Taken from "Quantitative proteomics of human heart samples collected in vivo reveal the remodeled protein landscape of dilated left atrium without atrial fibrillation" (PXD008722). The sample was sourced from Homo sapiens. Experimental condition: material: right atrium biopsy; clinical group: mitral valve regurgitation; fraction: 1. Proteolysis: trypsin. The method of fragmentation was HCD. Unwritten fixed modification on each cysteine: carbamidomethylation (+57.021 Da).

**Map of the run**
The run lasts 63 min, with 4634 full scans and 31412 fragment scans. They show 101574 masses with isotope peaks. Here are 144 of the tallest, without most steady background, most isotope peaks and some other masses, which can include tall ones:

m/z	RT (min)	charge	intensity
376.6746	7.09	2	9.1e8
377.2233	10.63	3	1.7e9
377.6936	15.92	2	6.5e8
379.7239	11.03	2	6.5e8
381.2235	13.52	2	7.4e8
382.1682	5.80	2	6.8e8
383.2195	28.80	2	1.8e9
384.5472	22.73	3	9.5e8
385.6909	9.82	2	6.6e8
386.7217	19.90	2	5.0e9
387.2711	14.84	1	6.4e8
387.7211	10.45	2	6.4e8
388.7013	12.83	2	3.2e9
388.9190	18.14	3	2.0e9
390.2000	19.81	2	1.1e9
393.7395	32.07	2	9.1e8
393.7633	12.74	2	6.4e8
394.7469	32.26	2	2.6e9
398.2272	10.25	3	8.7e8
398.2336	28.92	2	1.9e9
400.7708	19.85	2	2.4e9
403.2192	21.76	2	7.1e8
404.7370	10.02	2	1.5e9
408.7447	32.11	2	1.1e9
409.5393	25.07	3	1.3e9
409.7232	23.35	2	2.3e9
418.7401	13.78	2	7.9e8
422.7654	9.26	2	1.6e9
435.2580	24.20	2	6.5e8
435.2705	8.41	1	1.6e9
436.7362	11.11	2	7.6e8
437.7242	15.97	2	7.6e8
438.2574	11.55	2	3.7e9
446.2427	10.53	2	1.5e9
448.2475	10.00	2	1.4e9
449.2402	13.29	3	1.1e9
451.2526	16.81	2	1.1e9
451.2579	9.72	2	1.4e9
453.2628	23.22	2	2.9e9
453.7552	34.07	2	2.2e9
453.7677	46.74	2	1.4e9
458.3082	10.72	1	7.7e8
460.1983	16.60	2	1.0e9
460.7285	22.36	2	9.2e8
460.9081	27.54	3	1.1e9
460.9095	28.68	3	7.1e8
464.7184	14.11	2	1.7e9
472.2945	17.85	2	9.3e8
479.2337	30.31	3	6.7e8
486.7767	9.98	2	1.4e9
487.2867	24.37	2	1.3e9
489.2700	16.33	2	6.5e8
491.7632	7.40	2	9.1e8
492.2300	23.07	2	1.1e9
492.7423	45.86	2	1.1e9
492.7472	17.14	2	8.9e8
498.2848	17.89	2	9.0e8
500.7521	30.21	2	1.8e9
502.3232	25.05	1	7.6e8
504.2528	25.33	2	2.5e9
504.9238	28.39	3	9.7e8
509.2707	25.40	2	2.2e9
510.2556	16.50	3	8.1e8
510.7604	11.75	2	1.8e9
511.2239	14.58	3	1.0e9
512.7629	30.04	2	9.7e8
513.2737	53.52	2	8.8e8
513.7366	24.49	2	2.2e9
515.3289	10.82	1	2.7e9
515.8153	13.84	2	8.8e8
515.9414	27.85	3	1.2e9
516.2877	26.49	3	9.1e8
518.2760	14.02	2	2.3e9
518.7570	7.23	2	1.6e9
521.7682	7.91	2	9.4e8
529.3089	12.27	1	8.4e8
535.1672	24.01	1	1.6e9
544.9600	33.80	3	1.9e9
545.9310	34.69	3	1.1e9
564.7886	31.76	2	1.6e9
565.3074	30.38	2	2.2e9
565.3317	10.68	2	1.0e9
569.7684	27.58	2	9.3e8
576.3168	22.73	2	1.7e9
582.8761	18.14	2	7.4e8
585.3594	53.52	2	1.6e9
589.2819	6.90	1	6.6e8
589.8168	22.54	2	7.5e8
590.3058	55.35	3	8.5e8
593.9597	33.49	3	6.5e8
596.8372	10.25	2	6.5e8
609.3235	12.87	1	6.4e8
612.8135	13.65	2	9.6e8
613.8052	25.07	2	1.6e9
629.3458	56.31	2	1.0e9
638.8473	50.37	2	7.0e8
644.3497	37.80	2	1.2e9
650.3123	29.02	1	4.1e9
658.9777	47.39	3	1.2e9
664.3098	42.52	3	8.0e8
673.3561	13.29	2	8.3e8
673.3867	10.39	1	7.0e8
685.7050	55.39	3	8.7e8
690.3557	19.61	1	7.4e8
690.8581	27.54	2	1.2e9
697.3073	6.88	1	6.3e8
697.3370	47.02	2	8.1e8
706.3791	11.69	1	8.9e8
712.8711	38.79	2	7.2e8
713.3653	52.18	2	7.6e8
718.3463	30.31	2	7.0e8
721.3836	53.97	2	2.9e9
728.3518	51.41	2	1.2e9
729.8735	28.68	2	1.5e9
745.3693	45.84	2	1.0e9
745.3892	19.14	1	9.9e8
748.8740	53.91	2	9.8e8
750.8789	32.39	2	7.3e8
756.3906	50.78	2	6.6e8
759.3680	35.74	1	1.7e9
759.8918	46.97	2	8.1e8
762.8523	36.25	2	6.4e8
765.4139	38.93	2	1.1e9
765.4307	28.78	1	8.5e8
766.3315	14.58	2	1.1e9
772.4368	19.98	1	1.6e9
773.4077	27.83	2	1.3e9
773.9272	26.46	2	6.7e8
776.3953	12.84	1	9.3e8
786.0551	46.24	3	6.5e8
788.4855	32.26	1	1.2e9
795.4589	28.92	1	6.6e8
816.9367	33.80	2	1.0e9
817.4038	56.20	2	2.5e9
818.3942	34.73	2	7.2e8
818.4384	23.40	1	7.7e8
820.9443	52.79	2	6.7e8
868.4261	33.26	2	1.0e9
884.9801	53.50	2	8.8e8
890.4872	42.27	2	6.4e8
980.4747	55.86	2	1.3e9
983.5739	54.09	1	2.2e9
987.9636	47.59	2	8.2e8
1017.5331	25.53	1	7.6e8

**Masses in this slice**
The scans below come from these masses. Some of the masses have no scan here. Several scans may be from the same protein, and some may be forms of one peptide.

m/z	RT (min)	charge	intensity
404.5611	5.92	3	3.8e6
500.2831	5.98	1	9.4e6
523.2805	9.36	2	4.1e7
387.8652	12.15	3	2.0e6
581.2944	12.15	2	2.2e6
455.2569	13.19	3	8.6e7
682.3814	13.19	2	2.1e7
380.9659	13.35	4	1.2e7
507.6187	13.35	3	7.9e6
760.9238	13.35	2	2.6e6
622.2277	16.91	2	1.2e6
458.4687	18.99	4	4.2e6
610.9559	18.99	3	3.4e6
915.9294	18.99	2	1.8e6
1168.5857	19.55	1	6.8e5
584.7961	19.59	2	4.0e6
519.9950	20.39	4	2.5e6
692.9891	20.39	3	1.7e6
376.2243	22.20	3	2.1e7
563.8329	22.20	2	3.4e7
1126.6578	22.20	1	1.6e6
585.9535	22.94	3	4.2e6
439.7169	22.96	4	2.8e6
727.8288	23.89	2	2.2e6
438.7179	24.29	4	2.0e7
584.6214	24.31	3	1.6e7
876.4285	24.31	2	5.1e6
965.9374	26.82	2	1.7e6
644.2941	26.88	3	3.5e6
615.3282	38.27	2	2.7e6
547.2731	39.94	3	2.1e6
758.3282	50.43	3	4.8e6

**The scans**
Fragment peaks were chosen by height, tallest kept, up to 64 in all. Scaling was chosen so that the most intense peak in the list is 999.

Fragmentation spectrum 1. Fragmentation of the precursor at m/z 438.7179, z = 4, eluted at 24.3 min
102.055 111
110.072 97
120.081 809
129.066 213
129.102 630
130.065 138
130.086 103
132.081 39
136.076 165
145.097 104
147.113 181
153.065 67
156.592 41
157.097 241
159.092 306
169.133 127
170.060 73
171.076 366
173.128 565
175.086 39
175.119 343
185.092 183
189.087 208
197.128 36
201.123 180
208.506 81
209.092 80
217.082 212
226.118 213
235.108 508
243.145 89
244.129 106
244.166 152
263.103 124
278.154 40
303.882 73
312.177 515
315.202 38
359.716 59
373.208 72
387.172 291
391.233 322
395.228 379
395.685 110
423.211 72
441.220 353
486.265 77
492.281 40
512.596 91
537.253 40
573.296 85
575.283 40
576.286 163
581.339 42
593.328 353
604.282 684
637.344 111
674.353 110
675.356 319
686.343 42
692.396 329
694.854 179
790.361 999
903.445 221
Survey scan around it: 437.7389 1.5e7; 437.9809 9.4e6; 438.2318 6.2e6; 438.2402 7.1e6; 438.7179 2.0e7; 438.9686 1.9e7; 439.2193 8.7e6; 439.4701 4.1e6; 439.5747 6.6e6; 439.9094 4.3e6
Proposed peptide: TDFDKNKIWYEHR 99%
From: Isocitrate dehydrogenase [NADP], mitochondrial (IDH2, P48735)
Identified fragments: imm E (102.055), imm H (110.072), imm F (120.081), imm Y (136.076), y2++ (156.592), imm W (159.092), y1+ (175.119), a2+ (189.087), b2+ (217.082), int. DF-CO (235.108), int. KN (243.145), int. DK (244.129), int. DF (263.103), y2+ (312.177), y5-NH3++ (387.172), y5++ (395.685), y3-H2O+ (423.211), y3+ (441.220), int. DKNK (486.265), y11+++ (512.596), y8++ (573.296), y4+ (604.282), y9++ (637.344), y10-NH3++ (686.343), y10++ (694.854), y5+ (790.361), y6+ (903.445)

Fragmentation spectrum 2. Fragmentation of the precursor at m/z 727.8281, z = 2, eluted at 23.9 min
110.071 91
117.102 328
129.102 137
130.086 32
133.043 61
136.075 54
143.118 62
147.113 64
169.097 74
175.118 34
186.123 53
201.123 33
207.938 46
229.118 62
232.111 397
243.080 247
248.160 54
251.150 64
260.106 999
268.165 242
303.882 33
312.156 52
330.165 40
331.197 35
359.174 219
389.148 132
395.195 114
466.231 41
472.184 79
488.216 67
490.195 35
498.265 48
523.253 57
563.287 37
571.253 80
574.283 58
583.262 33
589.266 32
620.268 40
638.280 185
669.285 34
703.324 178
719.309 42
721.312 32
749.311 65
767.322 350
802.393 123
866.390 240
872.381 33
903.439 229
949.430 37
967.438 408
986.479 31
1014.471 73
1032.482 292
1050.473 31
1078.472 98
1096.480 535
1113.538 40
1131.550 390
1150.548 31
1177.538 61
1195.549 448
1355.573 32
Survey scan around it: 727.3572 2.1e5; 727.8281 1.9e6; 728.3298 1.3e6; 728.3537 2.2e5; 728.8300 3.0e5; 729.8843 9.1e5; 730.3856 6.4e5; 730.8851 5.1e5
Proposed peptide: VCVETVES[Formyl]GAM[Oxidation]TK 90%
From: Isocitrate dehydrogenase [NADP], mitochondrial (IDH2, P48735)
Identified fragments: y1-H2O+ (129.102), y1-NH3+ (130.086), imm C(cam) (133.043), y1+ (147.113), int. TV (201.123), int. VE (229.118), a2+ (232.111), y2+ (248.160), b2+ (260.106), int. VET-H2O (312.156), int. VET (330.165), y3-CH4SO+ (331.197), b3+ (359.174), int. CVE (389.148), y3+ (395.195), y4+ (466.231), b4+ (488.216), int. CVET (490.195), y5+ (523.253), b5-H2O+ (571.253), y6-CH4SO+ (574.283), b5+ (589.266), y6-H2O+ (620.268), y6+ (638.280), y12-H2O++ (669.285), y7-CH4SO+ (703.324), parent-NH3++ (719.309), y7-H2O+ (749.311), y7+ (767.322), y8-CH4SO+ (802.393), y8+ (866.390), y9-CH4SO+ (903.439), y9-H2O+ (949.430), y9+ (967.438), y10-CH4SO+ (1032.482), y10-H2O+ (1078.472), y10+ (1096.480), y11-CH4SO+ (1131.550), y11-H2O+ (1177.538), y11+ (1195.549), y12+ (1355.573)

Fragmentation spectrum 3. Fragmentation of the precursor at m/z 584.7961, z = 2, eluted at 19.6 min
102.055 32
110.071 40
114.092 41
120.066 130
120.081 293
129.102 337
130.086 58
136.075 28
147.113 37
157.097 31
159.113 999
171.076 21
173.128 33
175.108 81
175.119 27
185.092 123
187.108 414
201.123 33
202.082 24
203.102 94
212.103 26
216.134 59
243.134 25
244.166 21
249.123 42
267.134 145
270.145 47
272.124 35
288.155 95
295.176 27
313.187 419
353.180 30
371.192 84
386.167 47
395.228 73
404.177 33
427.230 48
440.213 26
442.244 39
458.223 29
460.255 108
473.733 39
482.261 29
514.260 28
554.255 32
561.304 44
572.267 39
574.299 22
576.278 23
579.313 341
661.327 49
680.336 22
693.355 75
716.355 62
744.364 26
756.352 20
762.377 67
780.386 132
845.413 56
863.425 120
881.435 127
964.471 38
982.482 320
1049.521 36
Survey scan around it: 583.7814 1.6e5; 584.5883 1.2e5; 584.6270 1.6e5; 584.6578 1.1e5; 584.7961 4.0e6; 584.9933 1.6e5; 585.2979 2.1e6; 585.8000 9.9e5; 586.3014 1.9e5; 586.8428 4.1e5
Proposed peptide: SVTTSNPSKFT 99%
From: Cysteine and glycine-rich protein 3 (CSRP3, P50461)
Identified fragments: y1-H2O+ (102.055), y1+ (120.066), imm F (120.081), int. PS-CO (157.097), a2+ (159.113), int. VT-CO (173.128), int. TT-CO (175.108), int. PS (185.092), b2+ (187.108), int. VT (201.123), int. SN (202.082), int. TT (203.102), int. NP (212.103), int. SK (216.134), y2-H2O+ (249.123), y2+ (267.134), b3-H2O+ (270.145), b3+ (288.155), int. PSK-H2O (295.176), int. PSK (313.187), b4-H2O+ (371.192), int. SNPS (386.167), y3+ (395.228), int. TTSN (404.177), int. NPSK (427.230), b5-H2O+ (458.223), int. PSKF (460.255), y4+ (482.261), y5-H2O+ (561.304), b6-H2O+ (572.267), parent-NH3++ (576.278), y5+ (579.313), y6+ (693.355), b8-H2O+ (756.352), y7-H2O+ (762.377), y7+ (780.386), y8-H2O+ (863.425), y8+ (881.435), y9-H2O+ (964.471), y9+ (982.482), b10+ (1049.521)

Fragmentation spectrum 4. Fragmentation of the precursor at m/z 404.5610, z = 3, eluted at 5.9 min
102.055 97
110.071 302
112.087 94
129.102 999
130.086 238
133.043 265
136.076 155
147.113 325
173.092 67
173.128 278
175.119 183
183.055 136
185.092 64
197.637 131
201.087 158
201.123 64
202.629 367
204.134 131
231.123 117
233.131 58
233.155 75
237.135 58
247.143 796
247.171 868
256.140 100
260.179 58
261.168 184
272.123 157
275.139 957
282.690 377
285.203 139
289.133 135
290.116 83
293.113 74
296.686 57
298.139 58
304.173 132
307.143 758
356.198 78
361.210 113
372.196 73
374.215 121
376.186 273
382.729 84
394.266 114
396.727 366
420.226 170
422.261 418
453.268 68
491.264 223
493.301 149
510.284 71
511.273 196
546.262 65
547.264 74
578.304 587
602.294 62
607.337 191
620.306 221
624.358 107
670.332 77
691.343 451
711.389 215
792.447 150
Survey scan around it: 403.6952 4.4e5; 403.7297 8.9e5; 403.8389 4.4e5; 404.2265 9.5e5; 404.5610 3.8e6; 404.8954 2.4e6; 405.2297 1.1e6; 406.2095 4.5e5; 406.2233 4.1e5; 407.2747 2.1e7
Proposed peptide: RKHVAEAICK 99%
From: Apolipoprotein B-100 (APOB, P04114)
Identified fragments: imm E (102.055), imm H (110.071), imm R-NH3 (112.087), y1-H2O+ (129.102), y1-NH3+ (130.086), imm C(cam) (133.043), y1+ (147.113), b3-H2O++ (202.629), b4++ (261.168), int. AEA (272.123), b2+ (285.203), y2-H2O+ (289.133), y2-NH3+ (290.116), b5++ (296.686), y2+ (307.143), b6++ (361.210), a3+ (394.266), b7++ (396.727), y3+ (420.226), b3+ (422.261), b8++ (453.268), y4+ (491.264), y5-H2O+ (602.294), y5+ (620.306), y6+ (691.343), b7+ (792.447)

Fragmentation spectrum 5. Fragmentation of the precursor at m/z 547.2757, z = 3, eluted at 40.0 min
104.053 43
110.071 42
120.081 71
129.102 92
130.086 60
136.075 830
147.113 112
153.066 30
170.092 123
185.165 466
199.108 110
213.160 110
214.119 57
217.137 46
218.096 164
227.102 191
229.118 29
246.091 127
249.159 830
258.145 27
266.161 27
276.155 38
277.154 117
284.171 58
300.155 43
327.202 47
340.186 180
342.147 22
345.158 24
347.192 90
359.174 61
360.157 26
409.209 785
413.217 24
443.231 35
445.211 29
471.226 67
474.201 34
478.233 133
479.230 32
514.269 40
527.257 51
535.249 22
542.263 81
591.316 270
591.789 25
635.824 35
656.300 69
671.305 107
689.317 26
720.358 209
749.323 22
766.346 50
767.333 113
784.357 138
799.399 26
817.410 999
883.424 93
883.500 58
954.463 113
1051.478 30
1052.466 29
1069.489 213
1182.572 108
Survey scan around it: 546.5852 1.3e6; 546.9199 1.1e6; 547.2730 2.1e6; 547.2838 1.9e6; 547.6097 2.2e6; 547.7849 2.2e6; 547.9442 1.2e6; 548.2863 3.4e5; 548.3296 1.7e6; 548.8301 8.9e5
Proposed peptide: LVNMLDAVQENQ[Deamidated]HK 85%; or LVNMLDAVQEN[Deamidated]QHK 15%
From: Caveolae-associated protein 2 (CAVIN2, O95810)
Identified fragments (top candidate): imm M (104.053), imm H (110.071), y1-H2O+ (129.102), y1-NH3+ (130.086), y1+ (147.113), a2+ (185.165), b2+ (213.160), y2-H2O+ (266.161), y2+ (284.171), int. LDA (300.155), b3+ (327.202), int. VNM (345.158), int. NML (359.174), int. MLD (360.157), y3+ (413.217), int. NMLD (474.201), y4+ (527.257), y9++ (535.249), y10++ (591.789), y5+ (656.300), y6-H2O+ (766.346), y6-NH3+ (767.333), y6+ (784.357), y7+ (883.424), y8+ (954.463), y9-H2O+ (1051.478), y9-NH3+ (1052.466), y9+ (1069.489), y10+ (1182.572)

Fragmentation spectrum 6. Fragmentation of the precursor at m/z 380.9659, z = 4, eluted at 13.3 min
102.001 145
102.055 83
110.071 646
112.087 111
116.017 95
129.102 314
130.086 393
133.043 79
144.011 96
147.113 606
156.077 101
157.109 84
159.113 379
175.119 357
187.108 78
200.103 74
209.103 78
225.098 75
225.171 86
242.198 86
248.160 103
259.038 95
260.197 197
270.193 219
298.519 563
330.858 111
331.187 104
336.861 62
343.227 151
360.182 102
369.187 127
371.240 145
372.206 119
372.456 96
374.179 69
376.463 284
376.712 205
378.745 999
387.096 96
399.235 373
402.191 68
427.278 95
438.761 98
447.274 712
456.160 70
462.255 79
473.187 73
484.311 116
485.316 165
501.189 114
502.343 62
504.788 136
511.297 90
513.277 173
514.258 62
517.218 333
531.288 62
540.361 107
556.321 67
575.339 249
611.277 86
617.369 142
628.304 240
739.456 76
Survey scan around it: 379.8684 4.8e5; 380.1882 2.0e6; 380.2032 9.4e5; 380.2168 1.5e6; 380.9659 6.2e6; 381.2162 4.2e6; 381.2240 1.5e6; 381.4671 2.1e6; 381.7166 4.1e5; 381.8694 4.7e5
Proposed peptide: RLENN[Deamidated]HAQLLRR 95%
From: Caveolae-associated protein 2 (CAVIN2, O95810)
Identified fragments: imm E (102.055), imm H (110.071), imm R-NH3 (112.087), y1-H2O+ (157.109), y1+ (175.119), int. AQ (200.103), int. HA (209.103), a2+ (242.198), b2+ (270.193), y7+++ (298.519), y8+++ (336.861), y5++ (343.227), a3+ (371.240), b6-H2O++ (374.179), parent-H2O++++ (376.463), parent-NH3++++ (376.712), y6++ (378.745), b3+ (399.235), y3-NH3+ (427.278), y7-NH3++ (438.761), y7++ (447.274), y8++ (504.788), b4+ (513.277), y4-NH3+ (540.361), b5-NH3+ (611.277), b5+ (628.304), y6-NH3+ (739.456)

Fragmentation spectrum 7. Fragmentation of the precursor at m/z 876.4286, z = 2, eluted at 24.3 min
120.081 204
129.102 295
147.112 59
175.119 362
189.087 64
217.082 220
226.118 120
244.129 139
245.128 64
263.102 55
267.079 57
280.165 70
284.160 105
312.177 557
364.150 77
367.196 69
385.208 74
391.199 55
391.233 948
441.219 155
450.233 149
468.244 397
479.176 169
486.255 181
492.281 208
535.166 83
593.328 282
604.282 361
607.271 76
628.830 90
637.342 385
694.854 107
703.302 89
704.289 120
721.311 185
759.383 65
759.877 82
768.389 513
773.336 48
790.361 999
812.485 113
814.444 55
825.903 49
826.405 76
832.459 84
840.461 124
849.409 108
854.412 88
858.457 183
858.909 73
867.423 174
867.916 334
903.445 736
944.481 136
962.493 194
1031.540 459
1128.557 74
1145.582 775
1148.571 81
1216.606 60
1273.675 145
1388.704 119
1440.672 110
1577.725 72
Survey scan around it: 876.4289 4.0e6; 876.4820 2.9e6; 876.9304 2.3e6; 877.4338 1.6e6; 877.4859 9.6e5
Same neutral mass as scan 1, in a different charge state and at about the same time. The peaks in common include scan 1's y1+, y2+, y3+, y4+, y5+, y6+, y9++ and y10++.
Proposed peptide: TDFDKNKIWYEHR 99%
From: Isocitrate dehydrogenase [NADP], mitochondrial (IDH2, P48735)
Identified fragments: imm F (120.081), y1+ (175.119), a2+ (189.087), b2+ (217.082), int. DK (244.129), int. DF (263.102), y2+ (312.177), b3+ (364.150), int. FDK (391.199), y3+ (441.219), b4+ (479.176), y4+ (604.282), b5+ (607.271), y9-NH3++ (628.830), y9++ (637.342), y10++ (694.854), b6-H2O+ (703.302), b6-NH3+ (704.289), b6+ (721.311), y11-H2O++ (759.383), y11-NH3++ (759.877), y11++ (768.389), y5-NH3+ (773.336), y5+ (790.361), y12++ (825.903), y12++ 13C (826.405), b7+ (849.409), parent-H2O++ (867.423), parent-NH3++ (867.916), y6+ (903.445), b8-H2O+ (944.481), b8+ (962.493), y7+ (1031.540), y8-NH3+ (1128.557), y8+ (1145.582), b9+ (1148.571), y9+ (1273.675), y10+ (1388.704), b11+ (1440.672), b12+ (1577.725)

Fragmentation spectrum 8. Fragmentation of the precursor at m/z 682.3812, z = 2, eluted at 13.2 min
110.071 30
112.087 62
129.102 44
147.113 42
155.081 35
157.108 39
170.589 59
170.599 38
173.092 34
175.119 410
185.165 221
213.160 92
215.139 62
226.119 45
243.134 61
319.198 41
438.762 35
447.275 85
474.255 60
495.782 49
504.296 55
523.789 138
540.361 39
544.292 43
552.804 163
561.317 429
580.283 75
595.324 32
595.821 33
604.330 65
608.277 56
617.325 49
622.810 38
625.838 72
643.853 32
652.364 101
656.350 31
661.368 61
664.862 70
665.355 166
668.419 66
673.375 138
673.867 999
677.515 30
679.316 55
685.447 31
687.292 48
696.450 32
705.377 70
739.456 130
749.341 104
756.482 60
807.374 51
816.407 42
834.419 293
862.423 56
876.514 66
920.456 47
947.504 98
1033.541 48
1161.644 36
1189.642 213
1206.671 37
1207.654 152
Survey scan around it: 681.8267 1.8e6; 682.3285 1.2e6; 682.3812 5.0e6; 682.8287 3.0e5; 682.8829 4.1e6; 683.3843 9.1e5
Proposed peptide: LENNHAQLLRR 99%
From: Caveolae-associated protein 2 (CAVIN2, O95810)
Identified fragments: imm H (110.071), imm R-NH3 (112.087), y1-H2O+ (157.108), y1+ (175.119), a2+ (215.139), b2+ (243.134), y7-NH3++ (438.762), y7++ (447.275), y8-NH3++ (495.782), y8++ (504.296), y4-NH3+ (540.361), y9-NH3++ (552.804), y9++ (561.317), a5+ (580.283), b10++ (595.324), b10++ 13C (595.821), b5+ (608.277), y10-NH3++ (617.325), y10++ (625.838), y5-NH3+ (668.419), parent-H2O++ (673.375), parent-NH3++ (673.867), b6+ (679.316), y5+ (685.447), y6-NH3+ (739.456), y6+ (756.482), b7+ (807.374), y7-NH3+ (876.514), b8+ (920.456), b9+ (1033.541), a10+ (1161.644), b10+ (1189.642)

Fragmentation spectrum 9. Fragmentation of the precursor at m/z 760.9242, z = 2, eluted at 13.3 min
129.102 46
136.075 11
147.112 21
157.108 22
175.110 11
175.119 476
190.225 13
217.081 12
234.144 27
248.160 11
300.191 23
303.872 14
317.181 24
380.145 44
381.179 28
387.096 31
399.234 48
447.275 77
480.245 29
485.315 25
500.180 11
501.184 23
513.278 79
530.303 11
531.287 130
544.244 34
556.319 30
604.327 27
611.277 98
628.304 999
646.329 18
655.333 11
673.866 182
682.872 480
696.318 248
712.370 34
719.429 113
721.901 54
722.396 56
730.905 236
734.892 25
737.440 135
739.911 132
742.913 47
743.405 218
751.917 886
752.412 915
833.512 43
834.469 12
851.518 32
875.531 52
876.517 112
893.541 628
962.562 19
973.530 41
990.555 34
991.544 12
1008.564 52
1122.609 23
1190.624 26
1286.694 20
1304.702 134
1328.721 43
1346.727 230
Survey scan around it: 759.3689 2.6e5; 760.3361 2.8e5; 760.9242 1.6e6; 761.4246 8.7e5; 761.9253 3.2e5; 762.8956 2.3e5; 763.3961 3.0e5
The same neutral mass as scan 6, at another charge and at about the same time. The peaks in common include scan 6's b3+, b4+, b5+, y1+ and y7++.
Proposed peptide: RLENN[Deamidated]HAQLLRR 99%
From: Caveolae-associated protein 2 (CAVIN2, O95810)
Identified fragments: y1-H2O+ (157.108), y1+ (175.119), b3+ (399.234), y7++ (447.275), b4+ (513.278), b5-NH3+ (611.277), b5+ (628.304), b11++ (673.866), y11++ (682.872), parent-H2O++ (751.917), parent-NH3++ (752.412), y7-NH3+ (876.517), y7+ (893.541), y8-NH3+ (991.544), y8+ (1008.564), y9+ (1122.609), b10+ (1190.624), b11-H2O+ (1328.721), b11+ (1346.727)

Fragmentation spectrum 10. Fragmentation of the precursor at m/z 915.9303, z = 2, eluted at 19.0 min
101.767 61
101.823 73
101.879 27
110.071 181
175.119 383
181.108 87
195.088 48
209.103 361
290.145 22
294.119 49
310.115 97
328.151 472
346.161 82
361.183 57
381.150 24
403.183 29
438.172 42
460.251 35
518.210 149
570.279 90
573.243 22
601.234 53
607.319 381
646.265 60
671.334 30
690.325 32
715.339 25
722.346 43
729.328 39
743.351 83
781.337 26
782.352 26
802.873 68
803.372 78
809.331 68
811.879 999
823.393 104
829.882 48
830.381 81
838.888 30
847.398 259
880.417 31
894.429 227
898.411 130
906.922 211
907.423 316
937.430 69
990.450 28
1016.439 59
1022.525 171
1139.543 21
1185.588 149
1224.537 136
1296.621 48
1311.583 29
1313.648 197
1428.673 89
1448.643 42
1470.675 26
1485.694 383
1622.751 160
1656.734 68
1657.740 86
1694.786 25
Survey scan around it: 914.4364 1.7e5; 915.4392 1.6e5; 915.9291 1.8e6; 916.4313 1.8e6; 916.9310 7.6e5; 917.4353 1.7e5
Proposed peptide: HAHGDQYKATDFVADR 99%
From: Isocitrate dehydrogenase [NADP], mitochondrial (IDH2, P48735)
Identified fragments: imm H (110.071), y1+ (175.119), a2+ (181.108), int. HG (195.088), b2+ (209.103), y2+ (290.145), int. HGD (310.115), b3-H2O+ (328.151), b3+ (346.161), y3+ (361.183), int. AHGD (381.150), b4+ (403.183), int. HGDQ (438.172), y4+ (460.251), b5+ (518.210), y5+ (607.319), b6+ (646.265), y6+ (722.346), y13++ (743.351), a7+ (781.337), y14-H2O++ (802.873), y14-NH3++ (803.372), b7+ (809.331), y14++ (811.879), y7+ (823.393), y15-NH3++ (838.888), y15++ (847.398), y8+ (894.429), parent-H2O++ (906.922), parent-NH3++ (907.423), b8+ (937.430), b9-H2O+ (990.450), y9+ (1022.525), y10+ (1185.588), b11+ (1224.537), y11-NH3+ (1296.621), y11+ (1313.648), y12+ (1428.673), b13+ (1470.675), y13+ (1485.694), y14+ (1622.751), b15+ (1656.734), b15+ 13C (1657.740)

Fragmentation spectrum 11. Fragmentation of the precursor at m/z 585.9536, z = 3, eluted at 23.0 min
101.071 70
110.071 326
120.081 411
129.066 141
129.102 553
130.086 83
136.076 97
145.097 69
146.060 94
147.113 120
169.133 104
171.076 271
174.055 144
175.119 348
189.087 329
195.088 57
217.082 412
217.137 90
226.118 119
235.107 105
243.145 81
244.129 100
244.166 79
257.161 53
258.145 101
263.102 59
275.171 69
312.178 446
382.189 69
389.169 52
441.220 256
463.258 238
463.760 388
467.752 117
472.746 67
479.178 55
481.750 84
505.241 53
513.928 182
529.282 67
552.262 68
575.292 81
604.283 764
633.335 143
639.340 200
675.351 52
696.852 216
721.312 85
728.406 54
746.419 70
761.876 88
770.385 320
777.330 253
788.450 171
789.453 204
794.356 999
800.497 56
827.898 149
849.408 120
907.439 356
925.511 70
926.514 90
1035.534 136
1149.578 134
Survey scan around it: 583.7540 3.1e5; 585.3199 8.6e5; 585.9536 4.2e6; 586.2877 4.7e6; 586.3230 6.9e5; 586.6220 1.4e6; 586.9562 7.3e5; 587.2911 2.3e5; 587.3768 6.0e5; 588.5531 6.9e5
Relative to scan 7, this peptide measures about 4.00 Da heavier. Recurring here: that scan's b2+, b4+, b6+, b7+, y1+, y2+, y3+ and y4+. Shifted by that mass, divided by the ion's charge: scan 7's y5+ to 794.356, y6+ to 907.439, y7+ to 1035.534, y8+ to 1149.578, y9++ to 639.340.
Proposed peptide: TDFDKNKIW[Trp->Kynurenin]YEHR 90%
From: Isocitrate dehydrogenase [NADP], mitochondrial (IDH2, P48735)
Identified fragments: imm H (110.071), imm F (120.081), imm Y (136.076), y1+ (175.119), a2+ (189.087), b2+ (217.082), int. DF-CO (235.107), int. KN (243.145), int. DK (244.129), int. DF (263.102), y2+ (312.178), y5-NH3++ (389.169), y3+ (441.220), b8-H2O++ (472.746), b4+ (479.178), b8++ (481.750), int. FDKN (505.241), y11+++ (513.928), y8++ (575.292), y4+ (604.283), y9++ (639.340), y10++ (696.852), b6+ (721.312), y11-NH3++ (761.876), y11++ (770.385), y5-NH3+ (777.330), y5+ (794.356), y12++ (827.898), b7+ (849.408), y6+ (907.439), y7+ (1035.534), y8+ (1149.578)

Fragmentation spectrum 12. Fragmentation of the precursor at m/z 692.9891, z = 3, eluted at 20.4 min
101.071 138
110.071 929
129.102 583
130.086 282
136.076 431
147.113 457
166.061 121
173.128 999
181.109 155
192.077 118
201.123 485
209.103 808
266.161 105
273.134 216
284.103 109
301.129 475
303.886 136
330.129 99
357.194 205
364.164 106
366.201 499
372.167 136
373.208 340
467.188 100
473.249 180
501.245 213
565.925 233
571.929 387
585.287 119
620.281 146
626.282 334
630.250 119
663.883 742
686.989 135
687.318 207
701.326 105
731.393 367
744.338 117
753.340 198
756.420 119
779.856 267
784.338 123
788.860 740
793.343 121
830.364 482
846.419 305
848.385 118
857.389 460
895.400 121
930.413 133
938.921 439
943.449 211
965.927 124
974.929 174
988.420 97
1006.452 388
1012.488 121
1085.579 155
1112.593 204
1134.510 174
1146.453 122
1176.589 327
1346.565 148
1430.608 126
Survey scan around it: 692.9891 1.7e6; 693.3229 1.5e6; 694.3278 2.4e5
Proposed peptide: TVYHAEEIQCN[Deamidated]GRSFHK 99%
From: Cysteine and glycine-rich protein 3 (CSRP3, P50461)
Identified fragments: imm Q (101.071), imm H (110.071), y1-H2O+ (129.102), y1-NH3+ (130.086), imm Y (136.076), y1+ (147.113), a2+ (173.128), int. HA-CO (181.109), b2+ (201.123), int. HA (209.103), y2-H2O+ (266.161), int. YH-CO (273.134), int. YH (301.129), int. AEE (330.129), y6-H2O++ (357.194), y6++ (366.201), int. YHA (372.167), int. HAEE (467.188), a4+ (473.249), b4+ (501.245), y14+++ (571.929), y15+++ (626.282), parent-H2O+++ (686.989), parent-NH3+++ (687.318), b6+ (701.326), y6+ (731.393), y12-H2O++ (744.338), y12++ (753.340), y13-H2O++ (779.856), y13++ (788.860), b7+ (830.364), y7+ (846.419), y14-H2O++ (848.385), y14++ (857.389), y15-NH3++ (930.413), y15++ (938.921), b8+ (943.449), b16++ (965.927), y8+ (1006.452), y9+ (1134.510), b11+ (1346.565)

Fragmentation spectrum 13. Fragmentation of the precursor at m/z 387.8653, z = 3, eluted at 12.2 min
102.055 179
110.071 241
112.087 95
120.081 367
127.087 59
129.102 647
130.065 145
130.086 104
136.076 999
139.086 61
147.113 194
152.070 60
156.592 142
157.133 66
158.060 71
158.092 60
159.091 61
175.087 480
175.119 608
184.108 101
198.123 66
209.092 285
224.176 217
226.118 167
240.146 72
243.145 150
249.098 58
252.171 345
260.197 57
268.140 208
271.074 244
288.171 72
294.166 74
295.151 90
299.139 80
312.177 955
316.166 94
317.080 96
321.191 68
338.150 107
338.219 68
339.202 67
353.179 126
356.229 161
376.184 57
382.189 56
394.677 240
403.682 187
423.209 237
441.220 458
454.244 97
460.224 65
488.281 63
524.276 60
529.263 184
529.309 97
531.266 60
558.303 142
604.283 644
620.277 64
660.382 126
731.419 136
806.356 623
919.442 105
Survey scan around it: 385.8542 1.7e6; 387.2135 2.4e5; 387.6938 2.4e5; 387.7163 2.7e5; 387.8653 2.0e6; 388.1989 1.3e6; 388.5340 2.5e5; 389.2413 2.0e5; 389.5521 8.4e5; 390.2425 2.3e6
Compared with scan 1, this peptide measures about 590.27 Da lighter. Shared peaks include scan 1's y1+, y2+, y2++, y3+ and y4+.
Proposed peptide: NKIW[Oxidation]YEHR 90%
From: Isocitrate dehydrogenase [NADP], mitochondrial (IDH2, P48735)
Identified fragments: imm E (102.055), imm H (110.071), imm R-NH3 (112.087), imm Y (136.076), y2++ (156.592), y1-NH3+ (158.092), imm W (159.091), y1+ (175.119), b2-NH3+ (226.118), b2+ (243.145), int. IW[Oxidation]-CO (288.171), y2-H2O+ (294.166), y2-NH3+ (295.151), y2+ (312.177), int. IW[Oxidation] (316.166), b3-H2O+ (338.219), b3-NH3+ (339.202), b3+ (356.229), parent-NH3+++ (382.189), y5-H2O++ (394.677), y5++ (403.682), y3-H2O+ (423.209), y3+ (441.220), y6++ (460.224), y7++ (524.276), b4+ (558.303), y4+ (604.283), y5+ (806.356), y6+ (919.442)

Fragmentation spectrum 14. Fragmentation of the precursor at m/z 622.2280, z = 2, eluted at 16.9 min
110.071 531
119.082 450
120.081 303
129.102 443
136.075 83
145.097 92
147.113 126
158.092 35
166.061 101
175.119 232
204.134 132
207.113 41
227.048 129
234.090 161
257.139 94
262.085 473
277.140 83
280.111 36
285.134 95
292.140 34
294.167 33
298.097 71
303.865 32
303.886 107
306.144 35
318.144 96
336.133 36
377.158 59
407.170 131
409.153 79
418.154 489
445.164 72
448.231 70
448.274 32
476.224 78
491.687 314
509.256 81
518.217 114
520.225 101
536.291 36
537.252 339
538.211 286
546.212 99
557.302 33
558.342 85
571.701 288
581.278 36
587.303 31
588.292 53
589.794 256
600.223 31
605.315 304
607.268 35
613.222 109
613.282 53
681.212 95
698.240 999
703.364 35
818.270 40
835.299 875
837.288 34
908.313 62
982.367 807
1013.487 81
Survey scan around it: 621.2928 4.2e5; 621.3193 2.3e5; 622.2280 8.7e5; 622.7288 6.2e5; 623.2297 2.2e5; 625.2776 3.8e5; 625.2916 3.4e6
Proposed peptide: unidentified

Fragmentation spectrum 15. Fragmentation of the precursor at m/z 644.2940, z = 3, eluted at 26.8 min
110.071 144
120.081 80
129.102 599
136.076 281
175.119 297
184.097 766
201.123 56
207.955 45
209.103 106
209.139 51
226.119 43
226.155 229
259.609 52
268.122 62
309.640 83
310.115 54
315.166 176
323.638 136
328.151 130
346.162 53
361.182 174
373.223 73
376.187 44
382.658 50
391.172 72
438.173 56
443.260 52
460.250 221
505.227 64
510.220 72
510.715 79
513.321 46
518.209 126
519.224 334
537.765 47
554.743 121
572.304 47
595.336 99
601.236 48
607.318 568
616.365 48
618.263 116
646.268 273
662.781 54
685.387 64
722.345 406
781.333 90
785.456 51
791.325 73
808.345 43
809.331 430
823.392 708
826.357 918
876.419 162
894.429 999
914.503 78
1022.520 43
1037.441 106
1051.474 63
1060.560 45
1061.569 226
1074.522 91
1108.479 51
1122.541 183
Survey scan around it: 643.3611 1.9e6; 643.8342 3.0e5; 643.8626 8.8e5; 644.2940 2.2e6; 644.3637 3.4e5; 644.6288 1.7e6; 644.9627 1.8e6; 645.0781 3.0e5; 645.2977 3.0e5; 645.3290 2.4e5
Relative to scan 10, this peptide measures about 100.01 Da heavier. The peaks in common include scan 10's b7+, y1+, y3+, y4+, y5+, y6+, y7+ and y8+. Moved by the same mass: that scan's b8+ to 1037.441, y9+ to 1122.541.
Proposed peptide: HAHGDQYK[Succinyl]ATDFVADR 90%
From: Isocitrate dehydrogenase [NADP], mitochondrial (IDH2, P48735)
Identified fragments: imm H (110.071), imm F (120.081), imm Y (136.076), y1+ (175.119), b2+ (209.103), b5++ (259.609), int. HGD (310.115), b6++ (323.638), b3-H2O+ (328.151), b3+ (346.162), y3+ (361.182), int. HGDQ (438.173), y4+ (460.250), b8-H2O++ (510.220), b8-NH3++ (510.715), b5+ (518.209), b8++ (519.224), b9++ (554.743), y5+ (607.318), b6+ (646.268), b11++ (662.781), y6+ (722.345), a7+ (781.333), b7-H2O+ (791.325), b7+ (809.331), y7+ (823.392), y8-H2O+ (876.419), y8+ (894.429), b8+ (1037.441), b9+ (1108.479), y9+ (1122.541)

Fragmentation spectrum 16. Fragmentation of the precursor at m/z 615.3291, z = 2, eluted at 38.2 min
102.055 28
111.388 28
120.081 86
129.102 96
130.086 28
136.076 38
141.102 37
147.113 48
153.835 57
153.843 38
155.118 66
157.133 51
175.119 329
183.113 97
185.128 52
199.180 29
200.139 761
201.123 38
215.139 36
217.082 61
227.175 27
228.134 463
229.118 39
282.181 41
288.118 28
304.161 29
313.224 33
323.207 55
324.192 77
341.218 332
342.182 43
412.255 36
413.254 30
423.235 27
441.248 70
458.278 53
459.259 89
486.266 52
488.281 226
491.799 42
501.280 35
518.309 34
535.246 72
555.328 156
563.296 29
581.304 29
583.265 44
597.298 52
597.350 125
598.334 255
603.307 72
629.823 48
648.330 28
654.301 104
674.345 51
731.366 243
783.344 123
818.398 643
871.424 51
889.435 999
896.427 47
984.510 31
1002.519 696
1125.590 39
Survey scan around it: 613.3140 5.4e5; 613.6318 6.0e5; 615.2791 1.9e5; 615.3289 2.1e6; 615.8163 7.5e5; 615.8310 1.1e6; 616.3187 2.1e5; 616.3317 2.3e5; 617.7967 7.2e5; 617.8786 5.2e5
Proposed peptide: NLLASGADAIER 99%
From: ATP-binding cassette sub-family D member 2 (ABCD2, Q9UBJ2)
Identified fragments: imm E (102.055), int. LA-CO (157.133), y1+ (175.119), int. LA (185.128), int. LL-CO (199.180), a2+ (200.139), int. LL (227.175), b2+ (228.134), y2+ (304.161), a3+ (313.224), b3-H2O+ (323.207), b3-NH3+ (324.192), b3+ (341.218), b4+ (412.255), y4+ (488.281), y5+ (603.307), y6+ (674.345), y7+ (731.366), y8+ (818.398), y9-H2O+ (871.424), y9+ (889.435), y10-H2O+ (984.510), y10+ (1002.519)

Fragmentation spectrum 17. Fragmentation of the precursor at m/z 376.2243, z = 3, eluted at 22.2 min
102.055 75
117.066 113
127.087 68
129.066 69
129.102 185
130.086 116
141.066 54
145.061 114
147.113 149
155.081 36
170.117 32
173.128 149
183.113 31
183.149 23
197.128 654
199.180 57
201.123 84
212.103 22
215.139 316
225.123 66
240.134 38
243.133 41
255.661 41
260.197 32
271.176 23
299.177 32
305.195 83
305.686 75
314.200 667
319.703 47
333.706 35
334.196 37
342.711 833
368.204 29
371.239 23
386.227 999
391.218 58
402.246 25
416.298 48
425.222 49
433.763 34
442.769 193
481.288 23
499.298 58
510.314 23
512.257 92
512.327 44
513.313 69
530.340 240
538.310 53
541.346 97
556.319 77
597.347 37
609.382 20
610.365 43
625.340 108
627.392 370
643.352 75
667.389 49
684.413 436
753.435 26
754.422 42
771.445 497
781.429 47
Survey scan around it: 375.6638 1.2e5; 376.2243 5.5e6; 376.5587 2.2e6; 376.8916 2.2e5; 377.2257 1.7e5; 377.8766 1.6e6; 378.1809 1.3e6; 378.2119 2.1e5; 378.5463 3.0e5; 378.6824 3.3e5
Proposed peptide: ELLSGPNRLK 99%
From: Phosphoglucomutase-1 (PGM1, P36871)
Identified fragments: a1+ (102.055), int. SG-CO (117.066), int. GP-CO (127.087), y1-H2O+ (129.102), y1-NH3+ (130.086), int. SG (145.061), y1+ (147.113), int. GP (155.081), int. LS-CO (173.128), int. LS-H2O (183.113), int. LS (201.123), int. PN (212.103), a2+ (215.139), b2-H2O+ (225.123), b2+ (243.133), y2+ (260.197), y5-NH3++ (305.686), y5++ (314.200), y6-NH3++ (334.196), y6++ (342.711), int. PNR (368.204), y7++ (386.227), y3+ (416.298), int. GPNR (425.222), y8-H2O++ (433.763), y8++ (442.769), int. PNRL (481.288), y4-H2O+ (512.327), y4-NH3+ (513.313), y4+ (530.340), y5-NH3+ (610.365), y5+ (627.392), y6-NH3+ (667.389), y6+ (684.413), y7-H2O+ (753.435), y7-NH3+ (754.422), y7+ (771.445)

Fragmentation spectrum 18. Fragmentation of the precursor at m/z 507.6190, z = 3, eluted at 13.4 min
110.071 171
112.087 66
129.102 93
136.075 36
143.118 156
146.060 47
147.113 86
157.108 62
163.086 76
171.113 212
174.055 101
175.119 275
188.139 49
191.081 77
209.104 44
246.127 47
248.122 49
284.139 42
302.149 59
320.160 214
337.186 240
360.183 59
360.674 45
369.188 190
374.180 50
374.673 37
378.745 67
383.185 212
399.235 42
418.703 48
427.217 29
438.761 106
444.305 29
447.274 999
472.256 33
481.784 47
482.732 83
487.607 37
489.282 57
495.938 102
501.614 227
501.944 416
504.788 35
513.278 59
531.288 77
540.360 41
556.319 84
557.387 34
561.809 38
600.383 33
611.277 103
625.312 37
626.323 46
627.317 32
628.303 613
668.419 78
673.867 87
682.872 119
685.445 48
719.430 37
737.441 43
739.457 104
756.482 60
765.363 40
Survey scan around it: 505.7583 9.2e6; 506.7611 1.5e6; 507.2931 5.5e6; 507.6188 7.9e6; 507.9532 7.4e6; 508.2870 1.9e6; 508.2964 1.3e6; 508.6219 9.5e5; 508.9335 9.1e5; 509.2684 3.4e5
Same neutral mass as scan 6, at another charge and at about the same time. Recurring here: scan 6's b3+, b4+, b5+, y1+, y6++, y7++ and y8++.
Proposed peptide: RLENN[Deamidated]HAQLLRR 99%
From: Caveolae-associated protein 2 (CAVIN2, O95810)
Identified fragments: imm H (110.071), imm R-NH3 (112.087), y1-H2O+ (157.108), y1+ (175.119), int. HA (209.104), b6-H2O++ (374.180), b6-NH3++ (374.673), y6++ (378.745), b6++ (383.185), b3+ (399.235), b7++ (418.703), y7-NH3++ (438.761), y3+ (444.305), y7++ (447.274), b8++ (482.732), parent-H2O+++ (501.614), parent-NH3+++ (501.944), y8++ (504.788), b4+ (513.278), y4-NH3+ (540.360), y4+ (557.387), y9++ (561.809), b5-NH3+ (611.277), b5+ (628.303), y5-NH3+ (668.419), b11++ (673.867), y11++ (682.872), y5+ (685.445), y6-NH3+ (739.457), y6+ (756.482), b6+ (765.363)

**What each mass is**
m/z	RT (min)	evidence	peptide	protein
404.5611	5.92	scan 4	RKHVAEAICK	APOB
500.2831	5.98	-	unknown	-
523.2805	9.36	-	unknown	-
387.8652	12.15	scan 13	NKIW[Oxidation]YEHR	IDH2
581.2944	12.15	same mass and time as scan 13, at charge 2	NKIW[Oxidation]YEHR	IDH2
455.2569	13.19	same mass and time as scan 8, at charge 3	LENNHAQLLRR	CAVIN2
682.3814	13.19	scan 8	LENNHAQLLRR	CAVIN2
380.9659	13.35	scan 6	RLENN[Deamidated]HAQLLRR	CAVIN2
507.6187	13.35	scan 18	RLENN[Deamidated]HAQLLRR	CAVIN2
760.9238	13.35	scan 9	RLENN[Deamidated]HAQLLRR	CAVIN2
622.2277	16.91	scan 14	unknown	-
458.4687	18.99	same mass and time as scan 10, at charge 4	HAHGDQYKATDFVADR	IDH2
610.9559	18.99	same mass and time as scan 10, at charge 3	HAHGDQYKATDFVADR	IDH2
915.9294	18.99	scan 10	HAHGDQYKATDFVADR	IDH2
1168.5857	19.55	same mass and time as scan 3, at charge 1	SVTTSNPSKFT	CSRP3
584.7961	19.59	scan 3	SVTTSNPSKFT	CSRP3
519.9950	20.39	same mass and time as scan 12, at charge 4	TVYHAEEIQCN[Deamidated]GRSFHK	CSRP3
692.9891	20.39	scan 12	TVYHAEEIQCN[Deamidated]GRSFHK	CSRP3
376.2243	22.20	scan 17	ELLSGPNRLK	PGM1
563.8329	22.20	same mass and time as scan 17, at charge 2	ELLSGPNRLK	PGM1
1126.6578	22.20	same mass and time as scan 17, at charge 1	ELLSGPNRLK	PGM1
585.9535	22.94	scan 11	TDFDKNKIW[Trp->Kynurenin]YEHR	IDH2
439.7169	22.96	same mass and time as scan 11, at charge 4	TDFDKNKIW[Trp->Kynurenin]YEHR	IDH2
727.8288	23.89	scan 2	VCVETVES[Formyl]GAM[Oxidation]TK	IDH2
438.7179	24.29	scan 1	TDFDKNKIWYEHR	IDH2
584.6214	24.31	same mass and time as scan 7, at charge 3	TDFDKNKIWYEHR	IDH2
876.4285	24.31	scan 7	TDFDKNKIWYEHR	IDH2
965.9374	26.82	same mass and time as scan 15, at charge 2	HAHGDQYK[Succinyl]ATDFVADR	IDH2
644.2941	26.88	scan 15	HAHGDQYK[Succinyl]ATDFVADR	IDH2
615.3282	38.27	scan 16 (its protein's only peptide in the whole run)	NLLASGADAIER	ABCD2 (rests on one peptide)
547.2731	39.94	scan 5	LVNMLDAVQENQ[Deamidated]HK (site uncertain)	CAVIN2
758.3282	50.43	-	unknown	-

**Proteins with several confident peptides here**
- Scans 1, 2, 7, 10, 11, 13 and 15: 4 peptides of Isocitrate dehydrogenase [NADP], mitochondrial (IDH2, P48735). These scans cover residues 173-188, 276-288 and 401-413 of its 452 residues.
- Scans 3 and 12: 2 peptides of Cysteine and glycine-rich protein 3 (CSRP3, P50461). These scans cover residues 16-32 and 101-111 of its 194 residues.
- Scans 5, 6, 8, 9 and 18: 3 peptides of Caveolae-associated protein 2 (CAVIN2, O95810). These scans cover residues 65-78 and 141-152 of its 425 residues.